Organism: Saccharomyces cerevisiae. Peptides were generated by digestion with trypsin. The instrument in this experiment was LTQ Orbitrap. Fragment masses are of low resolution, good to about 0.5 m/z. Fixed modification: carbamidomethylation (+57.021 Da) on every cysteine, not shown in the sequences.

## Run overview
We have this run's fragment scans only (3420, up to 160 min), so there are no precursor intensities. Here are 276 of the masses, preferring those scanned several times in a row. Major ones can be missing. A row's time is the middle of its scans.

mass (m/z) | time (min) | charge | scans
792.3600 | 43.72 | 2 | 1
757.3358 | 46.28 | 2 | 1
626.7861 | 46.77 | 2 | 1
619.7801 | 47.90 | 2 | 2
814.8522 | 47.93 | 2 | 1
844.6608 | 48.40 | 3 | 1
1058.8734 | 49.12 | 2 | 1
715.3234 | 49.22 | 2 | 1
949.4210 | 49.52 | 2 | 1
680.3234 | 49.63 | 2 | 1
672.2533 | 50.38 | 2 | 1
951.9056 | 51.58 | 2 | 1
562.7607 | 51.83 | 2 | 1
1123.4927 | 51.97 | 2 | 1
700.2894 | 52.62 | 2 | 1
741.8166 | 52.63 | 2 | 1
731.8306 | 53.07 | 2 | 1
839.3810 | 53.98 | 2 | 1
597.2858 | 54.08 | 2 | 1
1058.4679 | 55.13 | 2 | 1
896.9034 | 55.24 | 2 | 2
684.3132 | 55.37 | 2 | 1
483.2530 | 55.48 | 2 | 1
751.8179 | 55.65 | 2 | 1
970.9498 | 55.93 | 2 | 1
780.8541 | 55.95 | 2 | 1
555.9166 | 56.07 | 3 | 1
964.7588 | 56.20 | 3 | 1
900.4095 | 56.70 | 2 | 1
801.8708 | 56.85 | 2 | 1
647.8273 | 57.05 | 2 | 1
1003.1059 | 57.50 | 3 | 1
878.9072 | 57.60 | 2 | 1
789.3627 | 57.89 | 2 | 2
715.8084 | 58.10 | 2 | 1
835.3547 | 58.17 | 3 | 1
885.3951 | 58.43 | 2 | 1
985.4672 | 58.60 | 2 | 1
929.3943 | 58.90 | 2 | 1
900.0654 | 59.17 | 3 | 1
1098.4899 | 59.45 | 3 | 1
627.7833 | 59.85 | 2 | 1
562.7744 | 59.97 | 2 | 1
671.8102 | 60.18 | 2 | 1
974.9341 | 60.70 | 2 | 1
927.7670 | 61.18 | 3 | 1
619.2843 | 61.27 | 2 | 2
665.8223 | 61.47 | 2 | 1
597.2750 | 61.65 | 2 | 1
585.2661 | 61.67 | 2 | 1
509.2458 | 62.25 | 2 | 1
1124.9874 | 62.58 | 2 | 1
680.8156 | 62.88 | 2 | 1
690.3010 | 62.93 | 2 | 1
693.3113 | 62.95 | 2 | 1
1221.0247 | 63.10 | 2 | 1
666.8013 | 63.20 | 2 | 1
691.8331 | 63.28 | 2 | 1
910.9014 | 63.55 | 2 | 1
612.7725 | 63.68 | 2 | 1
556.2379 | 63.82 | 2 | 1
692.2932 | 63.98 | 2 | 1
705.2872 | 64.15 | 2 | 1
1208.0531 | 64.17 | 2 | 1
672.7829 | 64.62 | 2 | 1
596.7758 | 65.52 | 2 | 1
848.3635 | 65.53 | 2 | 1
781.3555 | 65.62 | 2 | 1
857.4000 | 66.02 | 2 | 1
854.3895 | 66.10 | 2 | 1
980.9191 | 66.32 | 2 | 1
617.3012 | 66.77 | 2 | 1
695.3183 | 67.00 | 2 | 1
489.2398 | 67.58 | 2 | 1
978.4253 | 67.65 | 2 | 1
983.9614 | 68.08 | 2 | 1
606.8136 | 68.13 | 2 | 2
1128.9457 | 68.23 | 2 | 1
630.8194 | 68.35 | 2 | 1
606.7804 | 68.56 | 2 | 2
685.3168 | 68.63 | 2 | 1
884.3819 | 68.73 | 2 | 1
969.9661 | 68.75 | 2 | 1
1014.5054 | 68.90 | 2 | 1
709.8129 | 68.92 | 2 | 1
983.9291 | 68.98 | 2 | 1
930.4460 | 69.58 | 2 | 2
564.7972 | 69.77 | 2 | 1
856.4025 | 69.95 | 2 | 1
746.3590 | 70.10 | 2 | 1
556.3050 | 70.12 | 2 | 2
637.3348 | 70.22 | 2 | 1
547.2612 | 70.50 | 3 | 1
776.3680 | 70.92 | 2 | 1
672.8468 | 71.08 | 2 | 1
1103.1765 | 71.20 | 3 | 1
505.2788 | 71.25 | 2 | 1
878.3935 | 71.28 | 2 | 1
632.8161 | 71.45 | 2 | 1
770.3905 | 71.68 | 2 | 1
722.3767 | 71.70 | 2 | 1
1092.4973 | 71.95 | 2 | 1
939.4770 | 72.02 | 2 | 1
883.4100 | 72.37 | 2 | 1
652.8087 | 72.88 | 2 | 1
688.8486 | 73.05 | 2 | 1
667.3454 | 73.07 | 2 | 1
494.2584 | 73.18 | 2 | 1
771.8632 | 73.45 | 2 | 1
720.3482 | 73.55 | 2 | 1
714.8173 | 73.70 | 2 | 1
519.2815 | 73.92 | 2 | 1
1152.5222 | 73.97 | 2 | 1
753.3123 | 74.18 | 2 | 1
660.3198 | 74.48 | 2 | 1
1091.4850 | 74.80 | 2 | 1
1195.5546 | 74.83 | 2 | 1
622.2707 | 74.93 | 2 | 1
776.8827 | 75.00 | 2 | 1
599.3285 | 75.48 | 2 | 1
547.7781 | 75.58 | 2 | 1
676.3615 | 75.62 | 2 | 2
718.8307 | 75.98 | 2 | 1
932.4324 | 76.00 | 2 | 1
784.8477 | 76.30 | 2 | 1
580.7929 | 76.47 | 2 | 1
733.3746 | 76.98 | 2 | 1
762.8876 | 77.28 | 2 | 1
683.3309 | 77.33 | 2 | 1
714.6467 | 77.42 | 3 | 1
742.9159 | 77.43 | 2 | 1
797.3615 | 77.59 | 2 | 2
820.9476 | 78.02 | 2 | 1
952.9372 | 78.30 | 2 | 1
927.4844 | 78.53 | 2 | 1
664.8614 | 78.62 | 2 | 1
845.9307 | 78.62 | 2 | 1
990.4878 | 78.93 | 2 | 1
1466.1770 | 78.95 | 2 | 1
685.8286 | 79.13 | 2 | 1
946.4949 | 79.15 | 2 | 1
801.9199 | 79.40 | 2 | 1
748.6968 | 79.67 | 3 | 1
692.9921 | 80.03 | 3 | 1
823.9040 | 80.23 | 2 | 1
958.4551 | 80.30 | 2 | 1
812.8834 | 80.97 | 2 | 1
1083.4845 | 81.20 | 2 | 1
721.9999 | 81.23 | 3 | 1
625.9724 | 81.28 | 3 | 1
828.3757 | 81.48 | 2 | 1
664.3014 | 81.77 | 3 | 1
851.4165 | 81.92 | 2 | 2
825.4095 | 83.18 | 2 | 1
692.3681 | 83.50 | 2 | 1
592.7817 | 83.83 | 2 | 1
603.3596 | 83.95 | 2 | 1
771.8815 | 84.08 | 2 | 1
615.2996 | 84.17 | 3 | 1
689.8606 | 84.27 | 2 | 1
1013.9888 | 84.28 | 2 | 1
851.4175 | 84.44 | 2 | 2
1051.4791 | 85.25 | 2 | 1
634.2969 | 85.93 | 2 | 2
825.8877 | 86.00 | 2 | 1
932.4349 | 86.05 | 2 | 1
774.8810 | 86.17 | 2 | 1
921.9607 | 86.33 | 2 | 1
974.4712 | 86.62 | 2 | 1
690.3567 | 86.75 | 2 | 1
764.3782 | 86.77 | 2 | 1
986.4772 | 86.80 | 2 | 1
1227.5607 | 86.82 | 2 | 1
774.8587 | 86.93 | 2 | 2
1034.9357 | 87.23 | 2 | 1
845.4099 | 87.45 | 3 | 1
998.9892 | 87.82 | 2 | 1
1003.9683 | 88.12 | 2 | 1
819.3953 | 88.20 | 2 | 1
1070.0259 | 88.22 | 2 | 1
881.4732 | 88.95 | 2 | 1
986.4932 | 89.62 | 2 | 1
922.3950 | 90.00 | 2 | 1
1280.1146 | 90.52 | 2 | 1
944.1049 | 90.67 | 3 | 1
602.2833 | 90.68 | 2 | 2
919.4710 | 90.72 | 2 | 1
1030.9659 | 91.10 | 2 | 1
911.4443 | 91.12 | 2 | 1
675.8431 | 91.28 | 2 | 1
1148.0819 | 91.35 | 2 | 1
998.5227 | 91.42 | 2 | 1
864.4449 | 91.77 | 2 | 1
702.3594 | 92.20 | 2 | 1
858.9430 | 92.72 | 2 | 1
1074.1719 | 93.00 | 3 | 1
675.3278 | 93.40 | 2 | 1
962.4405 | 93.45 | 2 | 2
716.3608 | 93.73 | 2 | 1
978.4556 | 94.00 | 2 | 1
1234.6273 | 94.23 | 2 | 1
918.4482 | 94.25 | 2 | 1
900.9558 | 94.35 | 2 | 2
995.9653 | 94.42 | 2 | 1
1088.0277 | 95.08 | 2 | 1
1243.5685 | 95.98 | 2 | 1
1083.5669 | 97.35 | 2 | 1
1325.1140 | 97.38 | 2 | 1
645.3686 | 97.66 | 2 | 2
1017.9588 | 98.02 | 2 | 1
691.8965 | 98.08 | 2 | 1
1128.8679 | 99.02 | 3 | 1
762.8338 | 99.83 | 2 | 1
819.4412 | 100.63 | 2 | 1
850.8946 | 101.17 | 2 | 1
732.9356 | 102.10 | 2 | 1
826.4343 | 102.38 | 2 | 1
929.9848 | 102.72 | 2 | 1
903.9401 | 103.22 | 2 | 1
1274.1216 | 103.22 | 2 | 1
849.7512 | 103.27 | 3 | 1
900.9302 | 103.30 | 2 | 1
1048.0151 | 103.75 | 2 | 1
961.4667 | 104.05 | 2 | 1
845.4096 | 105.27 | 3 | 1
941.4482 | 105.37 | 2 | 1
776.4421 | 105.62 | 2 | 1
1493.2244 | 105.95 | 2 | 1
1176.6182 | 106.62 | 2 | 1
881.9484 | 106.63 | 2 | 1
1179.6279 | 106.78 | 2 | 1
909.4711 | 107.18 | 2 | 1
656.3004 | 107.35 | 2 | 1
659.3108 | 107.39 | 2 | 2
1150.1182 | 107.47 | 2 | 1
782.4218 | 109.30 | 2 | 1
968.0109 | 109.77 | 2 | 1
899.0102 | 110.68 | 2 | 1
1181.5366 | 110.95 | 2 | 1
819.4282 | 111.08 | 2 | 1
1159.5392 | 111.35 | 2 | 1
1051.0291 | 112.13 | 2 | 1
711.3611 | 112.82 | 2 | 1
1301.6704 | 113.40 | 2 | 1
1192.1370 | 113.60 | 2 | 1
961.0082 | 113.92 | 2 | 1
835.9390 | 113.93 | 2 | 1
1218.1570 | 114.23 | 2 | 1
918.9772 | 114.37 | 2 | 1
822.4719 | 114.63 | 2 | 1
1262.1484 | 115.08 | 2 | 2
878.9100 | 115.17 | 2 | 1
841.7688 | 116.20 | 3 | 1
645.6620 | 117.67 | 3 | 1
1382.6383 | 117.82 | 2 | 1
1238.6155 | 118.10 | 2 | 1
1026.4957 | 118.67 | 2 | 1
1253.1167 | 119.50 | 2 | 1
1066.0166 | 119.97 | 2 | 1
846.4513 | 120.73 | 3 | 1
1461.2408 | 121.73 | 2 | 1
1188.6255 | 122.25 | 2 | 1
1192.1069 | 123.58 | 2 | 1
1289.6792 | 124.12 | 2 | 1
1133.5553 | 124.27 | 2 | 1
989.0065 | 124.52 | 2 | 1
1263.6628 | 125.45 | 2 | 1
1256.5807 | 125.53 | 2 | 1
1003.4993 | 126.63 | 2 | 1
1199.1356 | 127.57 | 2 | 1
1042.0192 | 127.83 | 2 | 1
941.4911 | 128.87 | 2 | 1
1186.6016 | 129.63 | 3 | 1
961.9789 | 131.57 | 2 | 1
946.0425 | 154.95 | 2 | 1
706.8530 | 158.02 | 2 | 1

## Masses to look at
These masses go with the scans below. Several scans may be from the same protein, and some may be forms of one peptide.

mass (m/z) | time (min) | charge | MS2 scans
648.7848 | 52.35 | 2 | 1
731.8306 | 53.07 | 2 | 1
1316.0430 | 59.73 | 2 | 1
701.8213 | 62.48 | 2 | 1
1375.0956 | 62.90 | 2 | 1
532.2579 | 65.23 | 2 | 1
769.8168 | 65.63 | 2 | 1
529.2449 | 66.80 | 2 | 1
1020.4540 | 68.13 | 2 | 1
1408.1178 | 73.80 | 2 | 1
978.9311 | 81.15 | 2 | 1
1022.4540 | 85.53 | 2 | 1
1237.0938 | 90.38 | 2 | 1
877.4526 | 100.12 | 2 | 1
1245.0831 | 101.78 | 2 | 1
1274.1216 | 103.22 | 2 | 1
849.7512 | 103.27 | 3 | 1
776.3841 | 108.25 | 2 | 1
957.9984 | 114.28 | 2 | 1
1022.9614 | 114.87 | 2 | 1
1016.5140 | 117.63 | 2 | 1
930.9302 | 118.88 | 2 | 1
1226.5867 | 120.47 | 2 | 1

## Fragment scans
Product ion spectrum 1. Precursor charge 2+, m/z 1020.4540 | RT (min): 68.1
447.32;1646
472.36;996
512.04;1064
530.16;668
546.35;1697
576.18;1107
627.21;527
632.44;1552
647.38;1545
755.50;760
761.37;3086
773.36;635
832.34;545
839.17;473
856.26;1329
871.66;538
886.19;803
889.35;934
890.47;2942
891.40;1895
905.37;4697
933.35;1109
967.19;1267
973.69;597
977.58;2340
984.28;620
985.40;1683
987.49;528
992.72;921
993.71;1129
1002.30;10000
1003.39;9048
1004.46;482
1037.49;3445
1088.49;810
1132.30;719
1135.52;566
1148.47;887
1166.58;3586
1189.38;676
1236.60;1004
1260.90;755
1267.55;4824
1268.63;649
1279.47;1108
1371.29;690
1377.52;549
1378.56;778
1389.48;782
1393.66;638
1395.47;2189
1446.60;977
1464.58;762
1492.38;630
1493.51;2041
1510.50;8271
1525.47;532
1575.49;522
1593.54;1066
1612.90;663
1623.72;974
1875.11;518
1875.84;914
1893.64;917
Annotation: 447.32 (y4); 512.04 (b5-H2O); 530.16 (b5); 576.18 (y5); 627.21 (b6-H2O); 647.38 (y6); 761.37 (y7); 773.36 (b7); 856.26 (b8-H2O); 890.47 (y8); 891.40 (y8 13C); 985.40 (b9-H2O); 1037.49 (y9); 1132.30 (b10-H2O); 1148.47 (y10-H2O); 1166.58 (y10); 1267.55 (y11); 1268.63 (y11 13C); 1279.47 (b11); 1377.52 (y12-H2O); 1378.56 (y12-NH3); 1393.66 (b12); 1395.47 (y12); 1446.60 (b13-H2O); 1464.58 (b13); 1493.51 (y13-NH3); 1510.50 (y13); 1575.49 (b14-H2O); 1593.54 (b14); 1623.72 (y14); 1875.84 (b17-H2O); 1893.64 (b17)
Peptide candidates:
1. EESAIDQTEFENAESNVK (confidence 99%)
From: Rab guanine nucleotide exchange factor SEC2 (SEC2, P17065)

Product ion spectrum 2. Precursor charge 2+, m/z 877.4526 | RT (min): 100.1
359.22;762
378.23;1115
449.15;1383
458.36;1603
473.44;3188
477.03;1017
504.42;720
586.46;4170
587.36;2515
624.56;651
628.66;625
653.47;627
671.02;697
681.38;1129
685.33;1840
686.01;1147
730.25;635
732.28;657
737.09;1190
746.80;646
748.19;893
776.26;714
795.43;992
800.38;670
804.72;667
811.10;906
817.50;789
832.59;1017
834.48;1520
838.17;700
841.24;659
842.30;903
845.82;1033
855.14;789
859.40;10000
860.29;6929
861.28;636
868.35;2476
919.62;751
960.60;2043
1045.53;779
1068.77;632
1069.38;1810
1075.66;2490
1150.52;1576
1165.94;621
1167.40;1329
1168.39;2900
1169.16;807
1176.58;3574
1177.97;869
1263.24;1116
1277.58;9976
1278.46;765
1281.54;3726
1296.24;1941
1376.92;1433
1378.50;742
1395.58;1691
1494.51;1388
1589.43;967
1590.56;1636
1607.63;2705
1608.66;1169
Annotation: 359.22 (y3); 378.23 (b3); 449.15 (a4); 473.44 (y4); 477.03 (b4); 586.46 (y5); 685.33 (y6); 776.26 (b7-H2O); 832.59 (y7); 868.35 (parent-H2O++); 960.60 (y8); 1069.38 (b9); 1075.66 (y9); 1150.52 (b10-H2O); 1168.39 (b10); 1176.58 (y10); 1277.58 (y11); 1278.46 (y11 13C); 1281.54 (b11); 1376.92 (y12); 1378.50 (b12-NH3); 1395.58 (b12); 1494.51 (b13); 1590.56 (b14-NH3); 1607.63 (b14); 1608.66 (b14 13C)
Peptide candidates:
1. FDDVTTDQFVLNVIK (confidence 99%)
From: Ubiquitin carboxyl-terminal hydrolase YUH1 (YUH1, P35127)

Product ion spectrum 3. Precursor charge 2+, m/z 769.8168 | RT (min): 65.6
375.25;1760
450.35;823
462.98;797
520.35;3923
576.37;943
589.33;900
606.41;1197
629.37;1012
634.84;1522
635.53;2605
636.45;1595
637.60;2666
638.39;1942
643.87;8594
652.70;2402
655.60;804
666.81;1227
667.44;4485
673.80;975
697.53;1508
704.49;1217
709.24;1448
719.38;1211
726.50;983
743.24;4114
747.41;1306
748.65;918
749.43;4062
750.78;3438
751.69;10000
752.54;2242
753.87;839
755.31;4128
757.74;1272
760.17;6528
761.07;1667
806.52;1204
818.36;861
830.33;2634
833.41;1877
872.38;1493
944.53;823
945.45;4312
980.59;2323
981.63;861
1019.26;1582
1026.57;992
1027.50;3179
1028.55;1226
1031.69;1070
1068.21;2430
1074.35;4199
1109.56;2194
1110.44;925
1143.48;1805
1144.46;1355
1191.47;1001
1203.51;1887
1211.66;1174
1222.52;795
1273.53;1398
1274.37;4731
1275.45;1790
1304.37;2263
Annotation: 462.98 (y4); 520.35 (y5); 576.37 (b5-H2O); 667.44 (y6); 709.24 (b6); 830.33 (y7); 872.38 (b7); 945.45 (y8); 1019.26 (b8); 1074.35 (y9); 1191.47 (b10); 1203.51 (y10); 1304.37 (y11)
Peptide candidates:
1. FSTEEDYFGDNSK (confidence 99%)
From: BEM1-interacting protein 2 (BOI2, P39969)

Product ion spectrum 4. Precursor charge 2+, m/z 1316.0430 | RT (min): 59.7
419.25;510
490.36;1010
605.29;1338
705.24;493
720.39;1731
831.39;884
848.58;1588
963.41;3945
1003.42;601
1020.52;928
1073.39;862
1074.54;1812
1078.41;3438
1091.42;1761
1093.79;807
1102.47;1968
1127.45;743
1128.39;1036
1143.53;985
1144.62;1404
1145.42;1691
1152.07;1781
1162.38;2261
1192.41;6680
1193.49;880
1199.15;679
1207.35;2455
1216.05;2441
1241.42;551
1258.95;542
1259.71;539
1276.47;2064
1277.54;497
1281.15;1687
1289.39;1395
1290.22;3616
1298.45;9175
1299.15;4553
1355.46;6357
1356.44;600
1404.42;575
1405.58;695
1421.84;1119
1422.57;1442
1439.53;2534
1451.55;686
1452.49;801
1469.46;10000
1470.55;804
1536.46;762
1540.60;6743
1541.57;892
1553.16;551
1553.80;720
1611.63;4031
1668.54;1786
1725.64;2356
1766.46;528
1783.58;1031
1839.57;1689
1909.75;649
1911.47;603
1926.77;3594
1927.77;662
Annotation: 419.25 (y3); 490.36 (y4); 605.29 (y5); 705.24 (b6); 720.39 (y6); 831.39 (y7-NH3); 848.58 (y7); 963.41 (y8); 1003.42 (b9-NH3); 1020.52 (b9); 1073.39 (b10-H2O); 1074.54 (b10-NH3); 1078.41 (y9); 1091.42 (b10); 1102.47 (y19++); 1144.62 (b11-H2O); 1145.42 (b11-NH3); 1152.07 (y20++); 1162.38 (b11); 1192.41 (y10); 1193.49 (y10 13C); 1216.05 (y21++); 1276.47 (b12); 1277.54 (b12 13C); 1355.46 (y11); 1356.44 (y11 13C); 1422.57 (b13-NH3); 1439.53 (b13); 1451.55 (y12-H2O); 1452.49 (y12-NH3); 1469.46 (y12); 1470.55 (y12 13C); 1536.46 (b14-NH3); 1540.60 (y13); 1541.57 (y13 13C); 1553.80 (b14); 1611.63 (y14); 1668.54 (b15); 1725.64 (y15); 1783.58 (b16); 1839.57 (y16); 1909.75 (y17-NH3); 1926.77 (y17); 1927.77 (y17 13C)
Peptide candidates:
1. SIQVYNSNNAANYNDDQDDADER (confidence 99%)
From: DNA replication licensing factor MCM3 (MCM3, P24279)

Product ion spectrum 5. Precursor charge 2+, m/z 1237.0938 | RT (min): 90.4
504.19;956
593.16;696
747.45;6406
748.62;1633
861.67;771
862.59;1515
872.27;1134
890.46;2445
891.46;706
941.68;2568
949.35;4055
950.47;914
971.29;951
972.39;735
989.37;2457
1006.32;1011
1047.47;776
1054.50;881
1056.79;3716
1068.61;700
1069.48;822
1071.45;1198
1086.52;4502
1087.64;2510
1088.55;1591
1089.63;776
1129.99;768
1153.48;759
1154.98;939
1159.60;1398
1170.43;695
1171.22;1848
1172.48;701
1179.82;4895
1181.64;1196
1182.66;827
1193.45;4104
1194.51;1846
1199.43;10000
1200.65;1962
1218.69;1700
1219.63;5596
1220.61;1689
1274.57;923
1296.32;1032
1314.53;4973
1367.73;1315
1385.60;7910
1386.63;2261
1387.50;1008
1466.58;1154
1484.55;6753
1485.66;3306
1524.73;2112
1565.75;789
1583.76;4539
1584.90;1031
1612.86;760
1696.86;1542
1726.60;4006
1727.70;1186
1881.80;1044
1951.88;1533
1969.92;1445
Annotation: 504.19 (y5); 747.45 (y8); 748.62 (y8 13C); 862.59 (y9 or a8); 872.27 (b8-H2O); 890.46 (b8); 891.46 (b8 13C); 941.68 (y19++); 949.35 (y10); 950.47 (y10 13C); 971.29 (b9-H2O); 989.37 (b9); 1006.32 (y20++); 1047.47 (y21-H2O++); 1056.79 (y21++); 1068.61 (y11-H2O); 1069.48 (y11-NH3); 1071.45 (b10-NH3); 1086.52 (y11); 1087.64 (y11 13C); 1159.60 (b11); 1170.43 (y23-H2O++); 1179.82 (y23++); 1181.64 (y12-H2O); 1182.66 (y12-H2O 13C); 1199.43 (y12); 1274.57 (b12); 1314.53 (y13); 1385.60 (y14); 1386.63 (y14 13C); 1466.58 (y15-H2O); 1484.55 (y15); 1485.66 (y15 13C); 1524.73 (b14); 1565.75 (y16-H2O); 1583.76 (y16); 1584.90 (y16 13C); 1696.86 (y17); 1726.60 (b16); 1727.70 (b16 13C); 1881.80 (y19); 1951.88 (b19-H2O); 1969.92 (b19)
Peptide candidates:
1. DFVTEGQLVVADIHSDGSVGDGQK (confidence 99%)
From: Endoplasmic reticulum vesicle protein 25 (ERV25, P54837)

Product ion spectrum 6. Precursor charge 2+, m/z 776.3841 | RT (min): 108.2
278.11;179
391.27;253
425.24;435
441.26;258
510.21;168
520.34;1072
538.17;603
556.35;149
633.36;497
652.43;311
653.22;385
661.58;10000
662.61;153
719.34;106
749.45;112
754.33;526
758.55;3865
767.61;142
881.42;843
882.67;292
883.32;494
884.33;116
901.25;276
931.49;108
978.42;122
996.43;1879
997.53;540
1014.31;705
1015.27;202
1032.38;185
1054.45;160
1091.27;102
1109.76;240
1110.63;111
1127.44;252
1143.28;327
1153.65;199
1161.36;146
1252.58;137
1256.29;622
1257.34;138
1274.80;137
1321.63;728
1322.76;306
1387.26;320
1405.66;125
Annotation: 278.11 (y2); 391.27 (y3); 425.24 (b4-H2O); 441.26 (y7++); 520.34 (y4); 538.17 (b5-H2O); 633.36 (y5); 652.43 (y11-H2O++); 653.22 (b6-H2O); 661.58 (y11++); 754.33 (b7-H2O); 881.42 (y7); 901.25 (b8-H2O); 996.43 (y8); 997.53 (y8 13C); 1014.31 (b9-H2O); 1015.27 (b9-H2O 13C); 1109.76 (y9); 1110.63 (y9 13C); 1321.63 (y11); 1322.76 (y11 13C)
Peptide candidates:
1. ETPDLDTFIEIMK (confidence 99%)
From: Pro-apoptotic serine protease NMA111 (NMA111, P53920)

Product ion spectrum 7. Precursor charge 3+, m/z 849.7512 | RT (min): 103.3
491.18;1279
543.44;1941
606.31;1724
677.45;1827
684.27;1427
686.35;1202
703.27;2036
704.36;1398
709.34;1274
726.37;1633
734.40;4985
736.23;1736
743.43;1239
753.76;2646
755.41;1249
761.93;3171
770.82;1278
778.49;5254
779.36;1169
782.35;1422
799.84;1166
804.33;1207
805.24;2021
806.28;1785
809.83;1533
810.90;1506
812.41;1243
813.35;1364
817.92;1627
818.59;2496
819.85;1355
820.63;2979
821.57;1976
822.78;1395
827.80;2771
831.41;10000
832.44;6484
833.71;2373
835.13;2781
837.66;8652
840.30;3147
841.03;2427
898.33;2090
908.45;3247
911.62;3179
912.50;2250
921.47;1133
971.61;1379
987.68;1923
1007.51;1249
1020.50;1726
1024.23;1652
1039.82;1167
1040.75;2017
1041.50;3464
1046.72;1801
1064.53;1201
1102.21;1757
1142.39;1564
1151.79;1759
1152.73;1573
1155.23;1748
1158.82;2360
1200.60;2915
Annotation: 491.18 (y4); 606.31 (y5); 677.45 (y6); 709.34 (b7-NH3); 726.37 (b7); 734.40 (y7); 761.93 (b14-H2O++); 770.82 (b14++); 818.59 (y16++); 820.63 (b15++); 908.45 (y9); 911.62 (y17++); 971.61 (b19++); 1007.51 (y10); 1041.50 (b9); 1064.53 (b21++)
Peptide candidates:
1. DGVNNLLWETPSTLVSSGADACIK (confidence 99%)
From: Actin-interacting protein 1 (AIP1, P46680)

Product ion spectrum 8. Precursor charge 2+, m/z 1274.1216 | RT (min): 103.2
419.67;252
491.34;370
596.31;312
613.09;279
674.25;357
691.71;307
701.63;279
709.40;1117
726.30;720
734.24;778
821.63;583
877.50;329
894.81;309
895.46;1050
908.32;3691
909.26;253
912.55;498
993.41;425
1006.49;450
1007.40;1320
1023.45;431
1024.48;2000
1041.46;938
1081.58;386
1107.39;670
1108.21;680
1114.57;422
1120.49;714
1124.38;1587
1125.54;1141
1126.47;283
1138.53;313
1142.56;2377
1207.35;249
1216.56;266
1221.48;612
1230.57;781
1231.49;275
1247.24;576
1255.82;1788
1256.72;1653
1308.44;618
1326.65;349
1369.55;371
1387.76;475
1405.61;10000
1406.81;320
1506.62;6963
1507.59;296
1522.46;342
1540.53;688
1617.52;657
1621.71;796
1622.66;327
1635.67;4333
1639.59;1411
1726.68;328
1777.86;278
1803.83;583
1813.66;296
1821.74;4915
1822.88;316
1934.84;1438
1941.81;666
Same neutral mass as scan 7, in a different charge state and at about the same time. The peaks in common include scan 7's b7, b9, y7, y9 and y10.
Annotation: 596.31 (b6-NH3); 613.09 (b6); 709.40 (b7-NH3); 726.30 (b7); 734.24 (y7); 895.46 (b8-NH3); 908.32 (y9); 909.26 (y9 13C); 1007.40 (y10); 1023.45 (b9-H2O); 1024.48 (y19++ or b9-NH3); 1041.46 (b9); 1081.58 (y20++); 1114.57 (a10); 1120.49 (y11); 1124.38 (b10-H2O); 1125.54 (b10-H2O 13C); 1138.53 (y21++); 1142.56 (b10); 1216.56 (y23++); 1326.65 (b12); 1405.61 (y14); 1506.62 (y15); 1507.59 (y15 13C); 1540.53 (b14); 1621.71 (b15-H2O); 1635.67 (y16); 1639.59 (b15); 1726.68 (b16); 1803.83 (y17-H2O); 1813.66 (b17); 1821.74 (y17); 1822.88 (y17 13C); 1934.84 (y18); 1941.81 (b19)
Peptide candidates:
1. DGVNNLLWETPSTLVSSGADACIK (confidence 99%)
From: Actin-interacting protein 1 (AIP1, P46680)

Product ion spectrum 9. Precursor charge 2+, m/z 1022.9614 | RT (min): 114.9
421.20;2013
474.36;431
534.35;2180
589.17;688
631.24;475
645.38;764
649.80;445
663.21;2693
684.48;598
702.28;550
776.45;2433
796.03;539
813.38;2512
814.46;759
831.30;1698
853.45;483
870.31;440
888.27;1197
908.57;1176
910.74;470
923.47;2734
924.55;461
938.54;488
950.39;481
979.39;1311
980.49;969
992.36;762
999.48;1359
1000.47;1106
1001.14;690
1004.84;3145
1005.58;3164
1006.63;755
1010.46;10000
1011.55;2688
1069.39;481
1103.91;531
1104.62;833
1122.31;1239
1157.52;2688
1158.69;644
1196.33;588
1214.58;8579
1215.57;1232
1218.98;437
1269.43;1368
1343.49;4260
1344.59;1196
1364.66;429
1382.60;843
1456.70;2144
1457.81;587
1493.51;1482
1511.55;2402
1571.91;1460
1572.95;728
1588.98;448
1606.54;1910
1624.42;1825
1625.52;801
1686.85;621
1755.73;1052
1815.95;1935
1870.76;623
Annotation: 421.20 (y3); 474.36 (b4); 534.35 (y4); 589.17 (b5); 645.38 (y5-H2O); 663.21 (y5); 702.28 (b6); 776.45 (y6); 813.38 (b7-H2O); 831.30 (b7); 870.31 (b8-H2O); 888.27 (b8); 908.57 (y15++); 923.47 (y7); 924.55 (y7 13C); 992.36 (y8-H2O); 1010.46 (y8); 1011.55 (y8 13C); 1122.31 (b10); 1157.52 (y9); 1158.69 (y9 13C); 1214.58 (y10); 1215.57 (y10 13C); 1269.43 (b11); 1343.49 (y11); 1344.59 (y11 13C); 1364.66 (b12-H2O); 1382.60 (b12); 1456.70 (y12); 1457.81 (y12 13C); 1493.51 (b13-H2O); 1511.55 (b13); 1571.91 (y13); 1572.95 (y13 13C); 1606.54 (b14-H2O); 1686.85 (y14); 1755.73 (b15); 1815.95 (y15); 1870.76 (b16)
Peptide candidates:
1. TQEDDLEGFSFLEIMDR (confidence 99%)
From: Uncharacterized protein YJR142W (YJR142W, P47173)

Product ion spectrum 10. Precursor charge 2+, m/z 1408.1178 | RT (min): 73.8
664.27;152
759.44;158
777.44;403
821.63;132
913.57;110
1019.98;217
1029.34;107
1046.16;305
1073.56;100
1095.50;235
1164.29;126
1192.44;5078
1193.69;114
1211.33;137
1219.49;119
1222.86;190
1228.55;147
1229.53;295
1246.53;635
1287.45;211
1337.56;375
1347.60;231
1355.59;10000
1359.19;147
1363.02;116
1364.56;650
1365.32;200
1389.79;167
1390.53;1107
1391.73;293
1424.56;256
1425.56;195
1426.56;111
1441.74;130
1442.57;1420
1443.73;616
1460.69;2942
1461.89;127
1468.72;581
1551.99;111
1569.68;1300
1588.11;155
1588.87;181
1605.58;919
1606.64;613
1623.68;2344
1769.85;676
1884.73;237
Annotation: 777.44 (b6); 1019.98 (y18++); 1095.50 (y9); 1192.44 (y10); 1229.53 (b11-NH3); 1246.53 (b11); 1287.45 (y22++); 1337.56 (y11-H2O); 1347.60 (b12); 1355.59 (y11); 1442.57 (b13-H2O); 1460.69 (b13); 1461.89 (b13 13C); 1468.72 (y12); 1569.68 (y13); 1605.58 (b14-H2O); 1623.68 (b14); 1769.85 (y15); 1884.73 (y16)
Peptide candidates:
1. IQENYEPGDTVTIYPCNTDEDVSR (confidence 90%)
From: NADPH-dependent diflavin oxidoreductase 1 (TAH18, Q12181)

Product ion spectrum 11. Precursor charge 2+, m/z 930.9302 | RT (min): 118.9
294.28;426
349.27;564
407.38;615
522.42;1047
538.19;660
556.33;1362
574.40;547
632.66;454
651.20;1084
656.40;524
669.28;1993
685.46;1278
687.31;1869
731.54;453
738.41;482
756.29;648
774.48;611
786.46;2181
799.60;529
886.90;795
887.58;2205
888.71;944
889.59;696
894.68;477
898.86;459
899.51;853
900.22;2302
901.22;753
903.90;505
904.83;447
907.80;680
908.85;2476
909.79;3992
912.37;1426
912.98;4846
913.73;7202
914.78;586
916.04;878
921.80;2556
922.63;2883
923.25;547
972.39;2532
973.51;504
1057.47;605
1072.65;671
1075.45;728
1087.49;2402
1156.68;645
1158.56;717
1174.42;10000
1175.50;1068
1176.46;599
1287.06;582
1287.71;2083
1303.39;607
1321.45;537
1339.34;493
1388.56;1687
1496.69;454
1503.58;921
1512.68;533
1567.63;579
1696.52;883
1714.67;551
Annotation: 294.28 (y2); 407.38 (y3); 522.42 (y4); 556.33 (b5-H2O); 574.40 (b5); 669.28 (b6-H2O); 685.46 (y5); 687.31 (b6); 756.29 (b7-H2O); 774.48 (b7); 786.46 (y6); 921.80 (parent-H2O++); 972.39 (y7); 973.51 (y7 13C); 1057.47 (b9-H2O); 1075.45 (b9); 1087.49 (y8); 1156.68 (y9-H2O); 1158.56 (b10-H2O); 1174.42 (y9); 1175.50 (y9 13C); 1287.71 (y10); 1321.45 (b11-H2O); 1388.56 (y11); 1503.58 (y12); 1567.63 (b13); 1714.67 (b14)
Peptide candidates:
1. EDLDTLSDWTYDLFK (confidence 99%)
From: A-factor-processing enzyme (STE23, Q06010)

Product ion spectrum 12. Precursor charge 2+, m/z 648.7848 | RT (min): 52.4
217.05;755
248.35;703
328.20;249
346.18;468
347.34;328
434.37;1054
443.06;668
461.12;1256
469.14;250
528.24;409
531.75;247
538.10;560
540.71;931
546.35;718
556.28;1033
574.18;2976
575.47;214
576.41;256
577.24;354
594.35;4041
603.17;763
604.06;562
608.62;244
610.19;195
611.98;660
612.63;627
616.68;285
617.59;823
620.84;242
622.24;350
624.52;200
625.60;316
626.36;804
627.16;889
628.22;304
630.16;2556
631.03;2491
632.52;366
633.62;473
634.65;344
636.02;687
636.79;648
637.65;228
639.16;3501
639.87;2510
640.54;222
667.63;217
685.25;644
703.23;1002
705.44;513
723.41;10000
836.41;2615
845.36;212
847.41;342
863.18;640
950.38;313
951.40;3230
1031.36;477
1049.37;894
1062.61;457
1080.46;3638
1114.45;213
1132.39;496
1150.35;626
Annotation: 217.05 (b2); 328.20 (b3-H2O); 346.18 (b3); 434.37 (y4); 443.06 (b4-H2O); 461.12 (b4); 540.71 (y9++); 556.28 (b5-H2O); 574.18 (b5); 577.24 (y5-NH3); 594.35 (y5); 639.87 (parent-H2O++); 685.25 (b6-H2O); 703.23 (b6); 723.41 (y6); 836.41 (y7); 845.36 (b7-H2O); 863.18 (b7); 950.38 (b8); 951.40 (y8); 1031.36 (b9-H2O); 1049.37 (b9); 1080.46 (y9); 1132.39 (b10-H2O); 1150.35 (b10)
Peptide candidates:
1. TDEDIECSVTK (confidence 99%)
From: Down-regulator of invasive growth 2 (DIG2, Q03373)

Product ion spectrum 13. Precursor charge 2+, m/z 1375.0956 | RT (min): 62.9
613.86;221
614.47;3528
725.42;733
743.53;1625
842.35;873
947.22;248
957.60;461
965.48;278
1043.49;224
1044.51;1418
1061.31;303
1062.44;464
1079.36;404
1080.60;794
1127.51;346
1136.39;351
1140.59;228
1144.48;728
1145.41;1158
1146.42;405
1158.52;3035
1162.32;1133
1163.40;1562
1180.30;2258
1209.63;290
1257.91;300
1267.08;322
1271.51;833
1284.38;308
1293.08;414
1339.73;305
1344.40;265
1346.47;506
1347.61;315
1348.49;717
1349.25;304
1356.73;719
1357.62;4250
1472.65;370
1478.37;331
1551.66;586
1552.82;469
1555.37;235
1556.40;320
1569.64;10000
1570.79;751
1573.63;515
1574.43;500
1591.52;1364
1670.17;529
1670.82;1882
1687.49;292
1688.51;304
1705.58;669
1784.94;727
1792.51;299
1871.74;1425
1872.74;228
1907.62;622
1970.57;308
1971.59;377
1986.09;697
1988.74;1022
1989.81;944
Annotation: 614.47 (y5); 725.42 (y6-H2O); 743.53 (y6); 842.35 (y7); 947.22 (b9-H2O); 957.60 (y8); 965.48 (b9); 1044.51 (y9); 1061.31 (b10-H2O); 1062.44 (b10-NH3); 1079.36 (b10); 1080.60 (y20++); 1140.59 (y10-H2O); 1145.41 (y21++); 1158.52 (y10); 1162.32 (b11-H2O); 1163.40 (b11-NH3); 1180.30 (b11); 1209.63 (y22++); 1267.08 (y23++); 1271.51 (y11); 1346.47 (b13-H2O); 1347.61 (b13-H2O 13C); 1472.65 (y13); 1478.37 (b14); 1551.66 (y14-H2O); 1569.64 (y14); 1570.79 (y14 13C); 1573.63 (b15-H2O); 1591.52 (b15); 1670.82 (y15); 1687.49 (b16-H2O); 1705.58 (b16); 1784.94 (y16); 1792.51 (b17); 1871.74 (y17); 1872.74 (y17 13C); 1907.62 (b18); 1986.09 (y18); 1988.74 (b19-H2O)
Peptide candidates:
1. TDDEESSNSNTPSNINSDVEPIEQK (confidence 99%)
From: M-phase phosphoprotein 6 homolog (MPP6, P53725)

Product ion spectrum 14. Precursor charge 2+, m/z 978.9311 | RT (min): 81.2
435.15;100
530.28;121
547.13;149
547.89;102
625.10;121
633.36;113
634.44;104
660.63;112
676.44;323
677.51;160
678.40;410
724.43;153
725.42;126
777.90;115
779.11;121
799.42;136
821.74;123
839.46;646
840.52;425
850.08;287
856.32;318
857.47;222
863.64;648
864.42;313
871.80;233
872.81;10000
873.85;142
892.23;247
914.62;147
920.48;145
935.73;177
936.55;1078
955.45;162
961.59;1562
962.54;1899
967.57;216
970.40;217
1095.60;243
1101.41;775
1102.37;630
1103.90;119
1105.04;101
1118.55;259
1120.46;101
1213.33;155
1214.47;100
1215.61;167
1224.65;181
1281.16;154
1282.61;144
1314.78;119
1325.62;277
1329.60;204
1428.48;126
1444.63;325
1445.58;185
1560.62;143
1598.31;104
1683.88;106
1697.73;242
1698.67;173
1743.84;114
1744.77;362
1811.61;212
Annotation: 676.44 (y6); 677.51 (y6 13C); 856.32 (b8); 857.47 (b8 13C); 863.64 (y15-H2O++); 872.81 (y15++); 1118.55 (b10); 1329.60 (y11); 1444.63 (y12); 1445.58 (y12 13C); 1697.73 (b15); 1698.67 (b15 13C)
Peptide candidates:
1. VNPSDDDIMMYESAELK (confidence 99%)
From: Spindle pole body component SPC42 (SPC42, P36094)

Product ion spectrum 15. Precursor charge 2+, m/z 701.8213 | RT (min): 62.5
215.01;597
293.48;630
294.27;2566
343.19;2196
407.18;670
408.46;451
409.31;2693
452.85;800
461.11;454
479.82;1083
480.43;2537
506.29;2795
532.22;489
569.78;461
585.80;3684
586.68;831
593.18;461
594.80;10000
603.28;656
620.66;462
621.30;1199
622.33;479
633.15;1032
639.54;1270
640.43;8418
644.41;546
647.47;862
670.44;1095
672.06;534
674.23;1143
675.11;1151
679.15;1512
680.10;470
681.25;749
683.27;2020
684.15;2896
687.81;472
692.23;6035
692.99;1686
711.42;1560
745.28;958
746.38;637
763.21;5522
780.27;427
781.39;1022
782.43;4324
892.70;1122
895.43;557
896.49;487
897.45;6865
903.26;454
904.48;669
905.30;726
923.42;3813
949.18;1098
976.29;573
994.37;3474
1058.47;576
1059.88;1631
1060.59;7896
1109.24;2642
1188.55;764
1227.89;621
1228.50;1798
Annotation: 215.01 (b2); 294.27 (y2); 343.19 (b3); 409.31 (y3); 480.43 (y4); 506.29 (b4); 585.80 (y10-H2O++); 594.80 (y10++); 603.28 (b5-H2O); 621.30 (b5); 640.43 (y5); 644.41 (y11++); 674.23 (b6-H2O); 711.42 (y6); 745.28 (b7-H2O); 782.43 (y7); 895.43 (a8); 897.45 (y8); 905.30 (b8-H2O); 923.42 (b8); 994.37 (b9); 1060.59 (y9); 1188.55 (y10)
Peptide candidates:
1. DVQYDAACADLR[Label:13C(6)] (confidence 99%)
From: A-factor-processing enzyme (STE23, Q06010)

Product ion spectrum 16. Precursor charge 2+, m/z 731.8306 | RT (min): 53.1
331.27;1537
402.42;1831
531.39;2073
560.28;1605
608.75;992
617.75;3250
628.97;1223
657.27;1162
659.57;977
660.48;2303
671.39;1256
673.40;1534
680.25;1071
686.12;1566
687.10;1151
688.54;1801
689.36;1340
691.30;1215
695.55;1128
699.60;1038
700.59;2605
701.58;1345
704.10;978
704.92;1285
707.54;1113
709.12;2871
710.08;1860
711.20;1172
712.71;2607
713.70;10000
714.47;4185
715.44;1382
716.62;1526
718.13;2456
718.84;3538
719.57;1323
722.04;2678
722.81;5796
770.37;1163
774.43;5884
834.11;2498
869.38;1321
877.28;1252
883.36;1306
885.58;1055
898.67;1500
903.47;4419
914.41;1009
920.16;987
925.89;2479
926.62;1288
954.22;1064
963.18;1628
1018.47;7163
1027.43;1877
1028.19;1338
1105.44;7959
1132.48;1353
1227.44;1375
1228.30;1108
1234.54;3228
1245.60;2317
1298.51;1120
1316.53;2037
Annotation: 331.27 (y3); 402.42 (y4); 531.39 (y5); 560.28 (b5); 617.75 (y11++); 660.48 (y6); 671.39 (b6-H2O); 722.81 (parent-H2O++); 774.43 (y7); 903.47 (y8); 914.41 (b8-H2O); 1018.47 (y9); 1105.44 (y10); 1132.48 (b10); 1227.44 (b11-H2O); 1228.30 (b11-H2O 13C); 1234.54 (y11); 1245.60 (b11); 1298.51 (b12-H2O); 1316.53 (b12)
Peptide candidates:
1. LDESDENEEALAK (confidence 99%)
From: U3 small nucleolar RNA-associated protein 16 (BUD21, Q08492)

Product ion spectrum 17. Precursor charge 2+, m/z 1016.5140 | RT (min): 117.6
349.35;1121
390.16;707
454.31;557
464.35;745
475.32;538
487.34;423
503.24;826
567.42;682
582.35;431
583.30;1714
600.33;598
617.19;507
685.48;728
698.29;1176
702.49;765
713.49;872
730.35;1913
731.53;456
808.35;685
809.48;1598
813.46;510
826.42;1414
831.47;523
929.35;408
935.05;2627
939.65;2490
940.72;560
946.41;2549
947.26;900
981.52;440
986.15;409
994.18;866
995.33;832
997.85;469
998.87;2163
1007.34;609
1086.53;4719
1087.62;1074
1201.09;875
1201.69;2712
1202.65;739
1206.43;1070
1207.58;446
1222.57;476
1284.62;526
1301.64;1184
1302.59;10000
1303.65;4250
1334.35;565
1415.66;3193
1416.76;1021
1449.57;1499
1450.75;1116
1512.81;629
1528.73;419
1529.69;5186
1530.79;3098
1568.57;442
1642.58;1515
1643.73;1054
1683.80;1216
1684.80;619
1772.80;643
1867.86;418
Annotation: 349.35 (y3); 487.34 (b5); 503.24 (y5-H2O); 567.42 (b6-NH3); 617.19 (y6-NH3); 685.48 (a7); 713.49 (b7); 730.35 (y7-H2O); 731.53 (y7-H2O 13C); 808.35 (b8-H2O); 809.48 (b8-NH3); 826.42 (b8); 831.47 (y8-H2O); 946.41 (y9-NH3); 947.26 (y9-NH3 13C); 1206.43 (y12); 1207.58 (y12 13C); 1284.62 (b13); 1301.64 (y13-H2O); 1302.59 (y13-NH3); 1303.65 (y13-NH3 13C); 1528.73 (y15-NH3); 1683.80 (b17); 1684.80 (b17 13C); 1867.86 (b19-H2O)
Peptide candidates:
1. ASNTLPELSGVNTNIATSDK (confidence 45%)
From: F-actin capping regulator BSP1 (BSP1, Q06604), if the peptide is right

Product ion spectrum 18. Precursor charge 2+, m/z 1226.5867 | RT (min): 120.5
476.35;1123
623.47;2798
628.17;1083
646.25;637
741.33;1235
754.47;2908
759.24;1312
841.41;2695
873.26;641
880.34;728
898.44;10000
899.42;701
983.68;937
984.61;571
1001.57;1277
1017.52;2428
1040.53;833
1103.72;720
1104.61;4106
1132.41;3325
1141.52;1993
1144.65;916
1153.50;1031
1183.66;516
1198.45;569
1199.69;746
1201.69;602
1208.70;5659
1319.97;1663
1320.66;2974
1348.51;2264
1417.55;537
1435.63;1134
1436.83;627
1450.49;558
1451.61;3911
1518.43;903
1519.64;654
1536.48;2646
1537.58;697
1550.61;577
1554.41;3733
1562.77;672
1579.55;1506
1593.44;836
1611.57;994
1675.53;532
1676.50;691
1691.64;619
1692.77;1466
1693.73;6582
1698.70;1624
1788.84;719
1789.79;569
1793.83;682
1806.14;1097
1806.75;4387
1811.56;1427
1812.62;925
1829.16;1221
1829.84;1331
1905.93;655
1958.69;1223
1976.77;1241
Annotation: 628.17 (b7-H2O); 646.25 (b7); 741.33 (b8-H2O); 759.24 (b8); 873.26 (b9); 1001.57 (b10); 1017.52 (y9); 1040.53 (y19++); 1104.61 (y10); 1132.41 (b11); 1141.52 (y21++); 1201.69 (y11-H2O); 1320.66 (y12); 1348.51 (b13); 1417.55 (b14-H2O); 1435.63 (b14); 1436.83 (b14 13C); 1451.61 (y13); 1562.77 (y14-NH3); 1579.55 (y14); 1692.77 (b17); 1693.73 (y15); 1788.84 (y16-H2O); 1806.75 (y16); 1905.93 (y17)
Peptide candidates:
1. AVSDSSVINQMTDSLGSMFTDIK[Label:13C(6)] (confidence 99%)
From: Protein transport protein SFT1 (SFT1, P43682)

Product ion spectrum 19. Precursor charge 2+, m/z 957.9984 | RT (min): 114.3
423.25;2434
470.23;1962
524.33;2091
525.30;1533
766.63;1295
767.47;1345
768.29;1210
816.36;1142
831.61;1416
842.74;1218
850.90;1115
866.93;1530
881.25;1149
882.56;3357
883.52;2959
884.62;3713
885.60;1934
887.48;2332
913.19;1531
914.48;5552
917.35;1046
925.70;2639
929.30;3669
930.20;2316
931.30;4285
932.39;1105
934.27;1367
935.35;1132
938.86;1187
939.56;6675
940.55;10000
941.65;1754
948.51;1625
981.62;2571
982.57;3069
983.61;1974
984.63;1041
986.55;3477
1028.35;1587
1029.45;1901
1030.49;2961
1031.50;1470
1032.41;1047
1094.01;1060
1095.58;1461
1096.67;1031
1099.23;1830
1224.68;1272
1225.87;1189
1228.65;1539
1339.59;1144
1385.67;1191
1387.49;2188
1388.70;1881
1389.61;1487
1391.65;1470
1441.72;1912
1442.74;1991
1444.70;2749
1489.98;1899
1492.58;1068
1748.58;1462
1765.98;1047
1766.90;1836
Annotation: 816.36 (b7); 887.48 (y7); 929.30 (b8); 930.20 (b8 13C); 986.55 (y8); 1028.35 (b9); 1228.65 (y10); 1385.67 (b12); 1444.70 (y12)
Peptide candidates:
1. VEEITDEIVDELTYLK[Label:13C(6)] (confidence 75%)
From: Endoplasmic reticulum vesicle protein 25 (ERV25, P54837), if the peptide is right

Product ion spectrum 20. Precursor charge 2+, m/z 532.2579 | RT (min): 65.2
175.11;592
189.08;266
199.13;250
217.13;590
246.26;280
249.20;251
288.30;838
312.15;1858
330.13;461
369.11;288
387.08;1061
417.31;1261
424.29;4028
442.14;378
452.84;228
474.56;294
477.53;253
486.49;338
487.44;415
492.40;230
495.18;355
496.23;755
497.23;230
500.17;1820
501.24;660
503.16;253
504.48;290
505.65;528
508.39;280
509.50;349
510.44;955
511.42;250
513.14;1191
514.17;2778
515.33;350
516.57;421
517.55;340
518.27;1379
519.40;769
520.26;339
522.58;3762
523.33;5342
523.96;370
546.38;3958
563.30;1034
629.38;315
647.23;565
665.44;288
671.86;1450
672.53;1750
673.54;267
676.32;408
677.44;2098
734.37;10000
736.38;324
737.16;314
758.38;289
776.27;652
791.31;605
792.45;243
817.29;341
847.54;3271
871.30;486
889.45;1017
Annotation: 175.11 (y1); 189.08 (a2); 199.13 (b2-H2O); 217.13 (b2); 288.30 (y2); 312.15 (b3-H2O); 330.13 (b3); 417.31 (y3); 424.29 (y7++); 518.27 (b5); 523.33 (parent-H2O++); 546.38 (y4); 629.38 (b6-H2O); 647.23 (b6); 677.44 (y5); 734.37 (y6); 758.38 (b7-H2O); 776.27 (b7); 847.54 (y7); 889.45 (b8)
Peptide candidates:
1. DTLGMEEIR (confidence 99%)
From: Serine/threonine-protein kinase SKY1 (SKY1, Q03656)

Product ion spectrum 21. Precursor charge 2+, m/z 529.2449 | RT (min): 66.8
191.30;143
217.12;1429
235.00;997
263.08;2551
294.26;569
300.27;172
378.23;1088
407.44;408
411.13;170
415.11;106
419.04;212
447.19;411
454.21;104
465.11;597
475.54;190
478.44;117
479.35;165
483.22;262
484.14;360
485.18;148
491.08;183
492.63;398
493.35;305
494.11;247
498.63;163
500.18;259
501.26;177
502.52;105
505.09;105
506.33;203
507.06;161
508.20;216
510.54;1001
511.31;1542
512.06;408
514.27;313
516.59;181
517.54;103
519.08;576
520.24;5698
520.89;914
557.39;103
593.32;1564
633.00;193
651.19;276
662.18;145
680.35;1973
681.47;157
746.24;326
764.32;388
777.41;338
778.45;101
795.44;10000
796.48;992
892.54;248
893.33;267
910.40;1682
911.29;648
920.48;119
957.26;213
Annotation: 235.00 (a2); 263.08 (b2); 294.26 (y2); 378.23 (b3); 447.19 (b4-H2O); 465.11 (b4); 520.24 (parent-H2O++); 593.32 (y5); 651.19 (b6); 680.35 (y6); 681.47 (y6 13C); 746.24 (b7-H2O); 764.32 (b7); 777.41 (y7-H2O); 795.44 (y7); 796.48 (y7 13C); 892.54 (y8-H2O); 910.40 (y8)
Peptide candidates:
1. FDDSGEIFK (confidence 99%)
From: E3 ubiquitin-protein ligase listerin (RKR1, Q04781)

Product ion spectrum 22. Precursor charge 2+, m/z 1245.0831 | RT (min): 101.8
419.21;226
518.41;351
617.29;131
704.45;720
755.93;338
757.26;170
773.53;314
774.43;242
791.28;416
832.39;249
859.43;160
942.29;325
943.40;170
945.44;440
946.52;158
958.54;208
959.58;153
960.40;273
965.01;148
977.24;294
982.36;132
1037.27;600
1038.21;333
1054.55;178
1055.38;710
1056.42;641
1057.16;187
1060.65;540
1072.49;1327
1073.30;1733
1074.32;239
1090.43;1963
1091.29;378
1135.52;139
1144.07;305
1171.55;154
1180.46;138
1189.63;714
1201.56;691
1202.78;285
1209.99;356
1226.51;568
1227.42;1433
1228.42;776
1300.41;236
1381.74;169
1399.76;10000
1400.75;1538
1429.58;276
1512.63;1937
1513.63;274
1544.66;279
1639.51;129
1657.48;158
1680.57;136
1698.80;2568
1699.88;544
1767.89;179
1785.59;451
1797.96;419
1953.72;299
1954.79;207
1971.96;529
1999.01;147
Annotation: 419.21 (y3); 518.41 (y4); 617.29 (y5); 704.45 (y6); 791.28 (b8); 832.39 (y7); 945.44 (y8); 946.52 (y8 13C); 960.40 (b10-NH3); 977.24 (b10); 1060.65 (y9); 1072.49 (b11-H2O); 1073.30 (b11-NH3); 1074.32 (b11-NH3 13C); 1090.43 (b11); 1091.29 (b11 13C); 1144.07 (y21++); 1189.63 (y10); 1201.56 (y22++); 1300.41 (b13); 1381.74 (y12-H2O); 1399.76 (y12); 1400.75 (y12 13C); 1429.58 (b14); 1512.63 (y13); 1513.63 (y13 13C); 1544.66 (b15); 1698.80 (y15); 1699.88 (y15 13C); 1767.89 (b17-H2O); 1797.96 (y16); 1953.72 (b19-H2O); 1971.96 (b19)
Peptide candidates:
1. SDSSNSNVGEIPLEDLQSVVEDR (confidence 99%)
From: Uncharacterized protein YGR117C (YGR117C, P53270)

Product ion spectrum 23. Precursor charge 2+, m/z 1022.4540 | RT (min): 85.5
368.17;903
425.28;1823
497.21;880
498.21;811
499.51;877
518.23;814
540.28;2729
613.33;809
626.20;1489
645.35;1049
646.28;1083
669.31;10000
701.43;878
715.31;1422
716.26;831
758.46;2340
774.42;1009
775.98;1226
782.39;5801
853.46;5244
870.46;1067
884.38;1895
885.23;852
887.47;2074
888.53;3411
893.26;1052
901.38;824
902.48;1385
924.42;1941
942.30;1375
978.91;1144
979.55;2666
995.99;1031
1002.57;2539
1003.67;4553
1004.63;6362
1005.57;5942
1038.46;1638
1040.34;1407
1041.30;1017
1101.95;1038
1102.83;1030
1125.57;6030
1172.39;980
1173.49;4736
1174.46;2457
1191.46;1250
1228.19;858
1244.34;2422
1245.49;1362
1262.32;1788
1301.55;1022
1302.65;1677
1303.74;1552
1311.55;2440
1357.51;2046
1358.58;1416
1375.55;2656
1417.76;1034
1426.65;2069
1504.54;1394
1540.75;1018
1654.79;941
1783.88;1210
Annotation: 425.28 (y3); 540.28 (y4); 669.31 (y5); 715.31 (b6-H2O); 782.39 (y6); 853.46 (y7); 884.38 (y15++); 901.38 (b7-H2O); 902.48 (b7-NH3); 924.42 (y8); 1038.46 (y9); 1125.57 (y10); 1173.49 (b10-H2O); 1191.46 (b10); 1311.55 (y11); 1375.55 (b12); 1426.65 (y12); 1504.54 (b13); 1540.75 (y13); 1654.79 (y14)
Peptide candidates:
1. EFINNDWSNAAIEDYSR (confidence 99%)
From: Vacuolar protein sorting-associated protein 53 (VPS53, P47061)

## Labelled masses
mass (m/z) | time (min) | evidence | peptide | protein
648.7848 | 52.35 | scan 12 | TDEDIECSVTK | DIG2
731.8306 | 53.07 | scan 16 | LDESDENEEALAK | BUD21
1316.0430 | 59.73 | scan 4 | SIQVYNSNNAANYNDDQDDADER | MCM3
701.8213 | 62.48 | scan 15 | DVQYDAACADLR[Label:13C(6)] | STE23
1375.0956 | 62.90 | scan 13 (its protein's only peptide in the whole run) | TDDEESSNSNTPSNINSDVEPIEQK | MPP6 (rests on one peptide)
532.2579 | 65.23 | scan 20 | DTLGMEEIR | SKY1
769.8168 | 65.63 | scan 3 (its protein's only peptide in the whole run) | FSTEEDYFGDNSK | BOI2 (rests on one peptide)
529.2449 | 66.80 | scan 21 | FDDSGEIFK | RKR1
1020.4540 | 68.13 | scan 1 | EESAIDQTEFENAESNVK | SEC2
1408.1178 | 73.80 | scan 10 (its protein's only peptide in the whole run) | IQENYEPGDTVTIYPCNTDEDVSR | TAH18 (rests on one peptide)
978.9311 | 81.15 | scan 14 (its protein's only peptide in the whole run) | VNPSDDDIMMYESAELK | SPC42 (rests on one peptide)
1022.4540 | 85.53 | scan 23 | EFINNDWSNAAIEDYSR | VPS53
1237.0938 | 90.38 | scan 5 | DFVTEGQLVVADIHSDGSVGDGQK | ERV25
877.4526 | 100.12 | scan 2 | FDDVTTDQFVLNVIK | YUH1
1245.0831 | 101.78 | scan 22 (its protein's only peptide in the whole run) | SDSSNSNVGEIPLEDLQSVVEDR | YGR117C (rests on one peptide)
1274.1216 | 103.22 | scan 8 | DGVNNLLWETPSTLVSSGADACIK | AIP1
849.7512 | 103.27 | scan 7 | DGVNNLLWETPSTLVSSGADACIK | AIP1
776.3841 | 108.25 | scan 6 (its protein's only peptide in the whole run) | ETPDLDTFIEIMK | NMA111 (rests on one peptide)
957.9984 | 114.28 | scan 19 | VEEITDEIVDELTYLK[Label:13C(6)] (uncertain) | ERV25, if the peptide is right
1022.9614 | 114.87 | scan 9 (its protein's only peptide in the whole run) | TQEDDLEGFSFLEIMDR | YJR142W (rests on one peptide)
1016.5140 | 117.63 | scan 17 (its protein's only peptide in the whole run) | ASNTLPELSGVNTNIATSDK (only a guess) | BSP1, if the peptide is right (rests on one peptide)
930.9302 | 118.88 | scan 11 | EDLDTLSDWTYDLFK | STE23
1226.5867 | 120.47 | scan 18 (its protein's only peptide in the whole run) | AVSDSSVINQMTDSLGSMFTDIK[Label:13C(6)] | SFT1 (rests on one peptide)

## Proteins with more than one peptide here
- Scans 11 and 15: 2 peptides of A-factor-processing enzyme (STE23, Q06010). These scans cover residues 272-286 and 616-627 of its 1027 residues.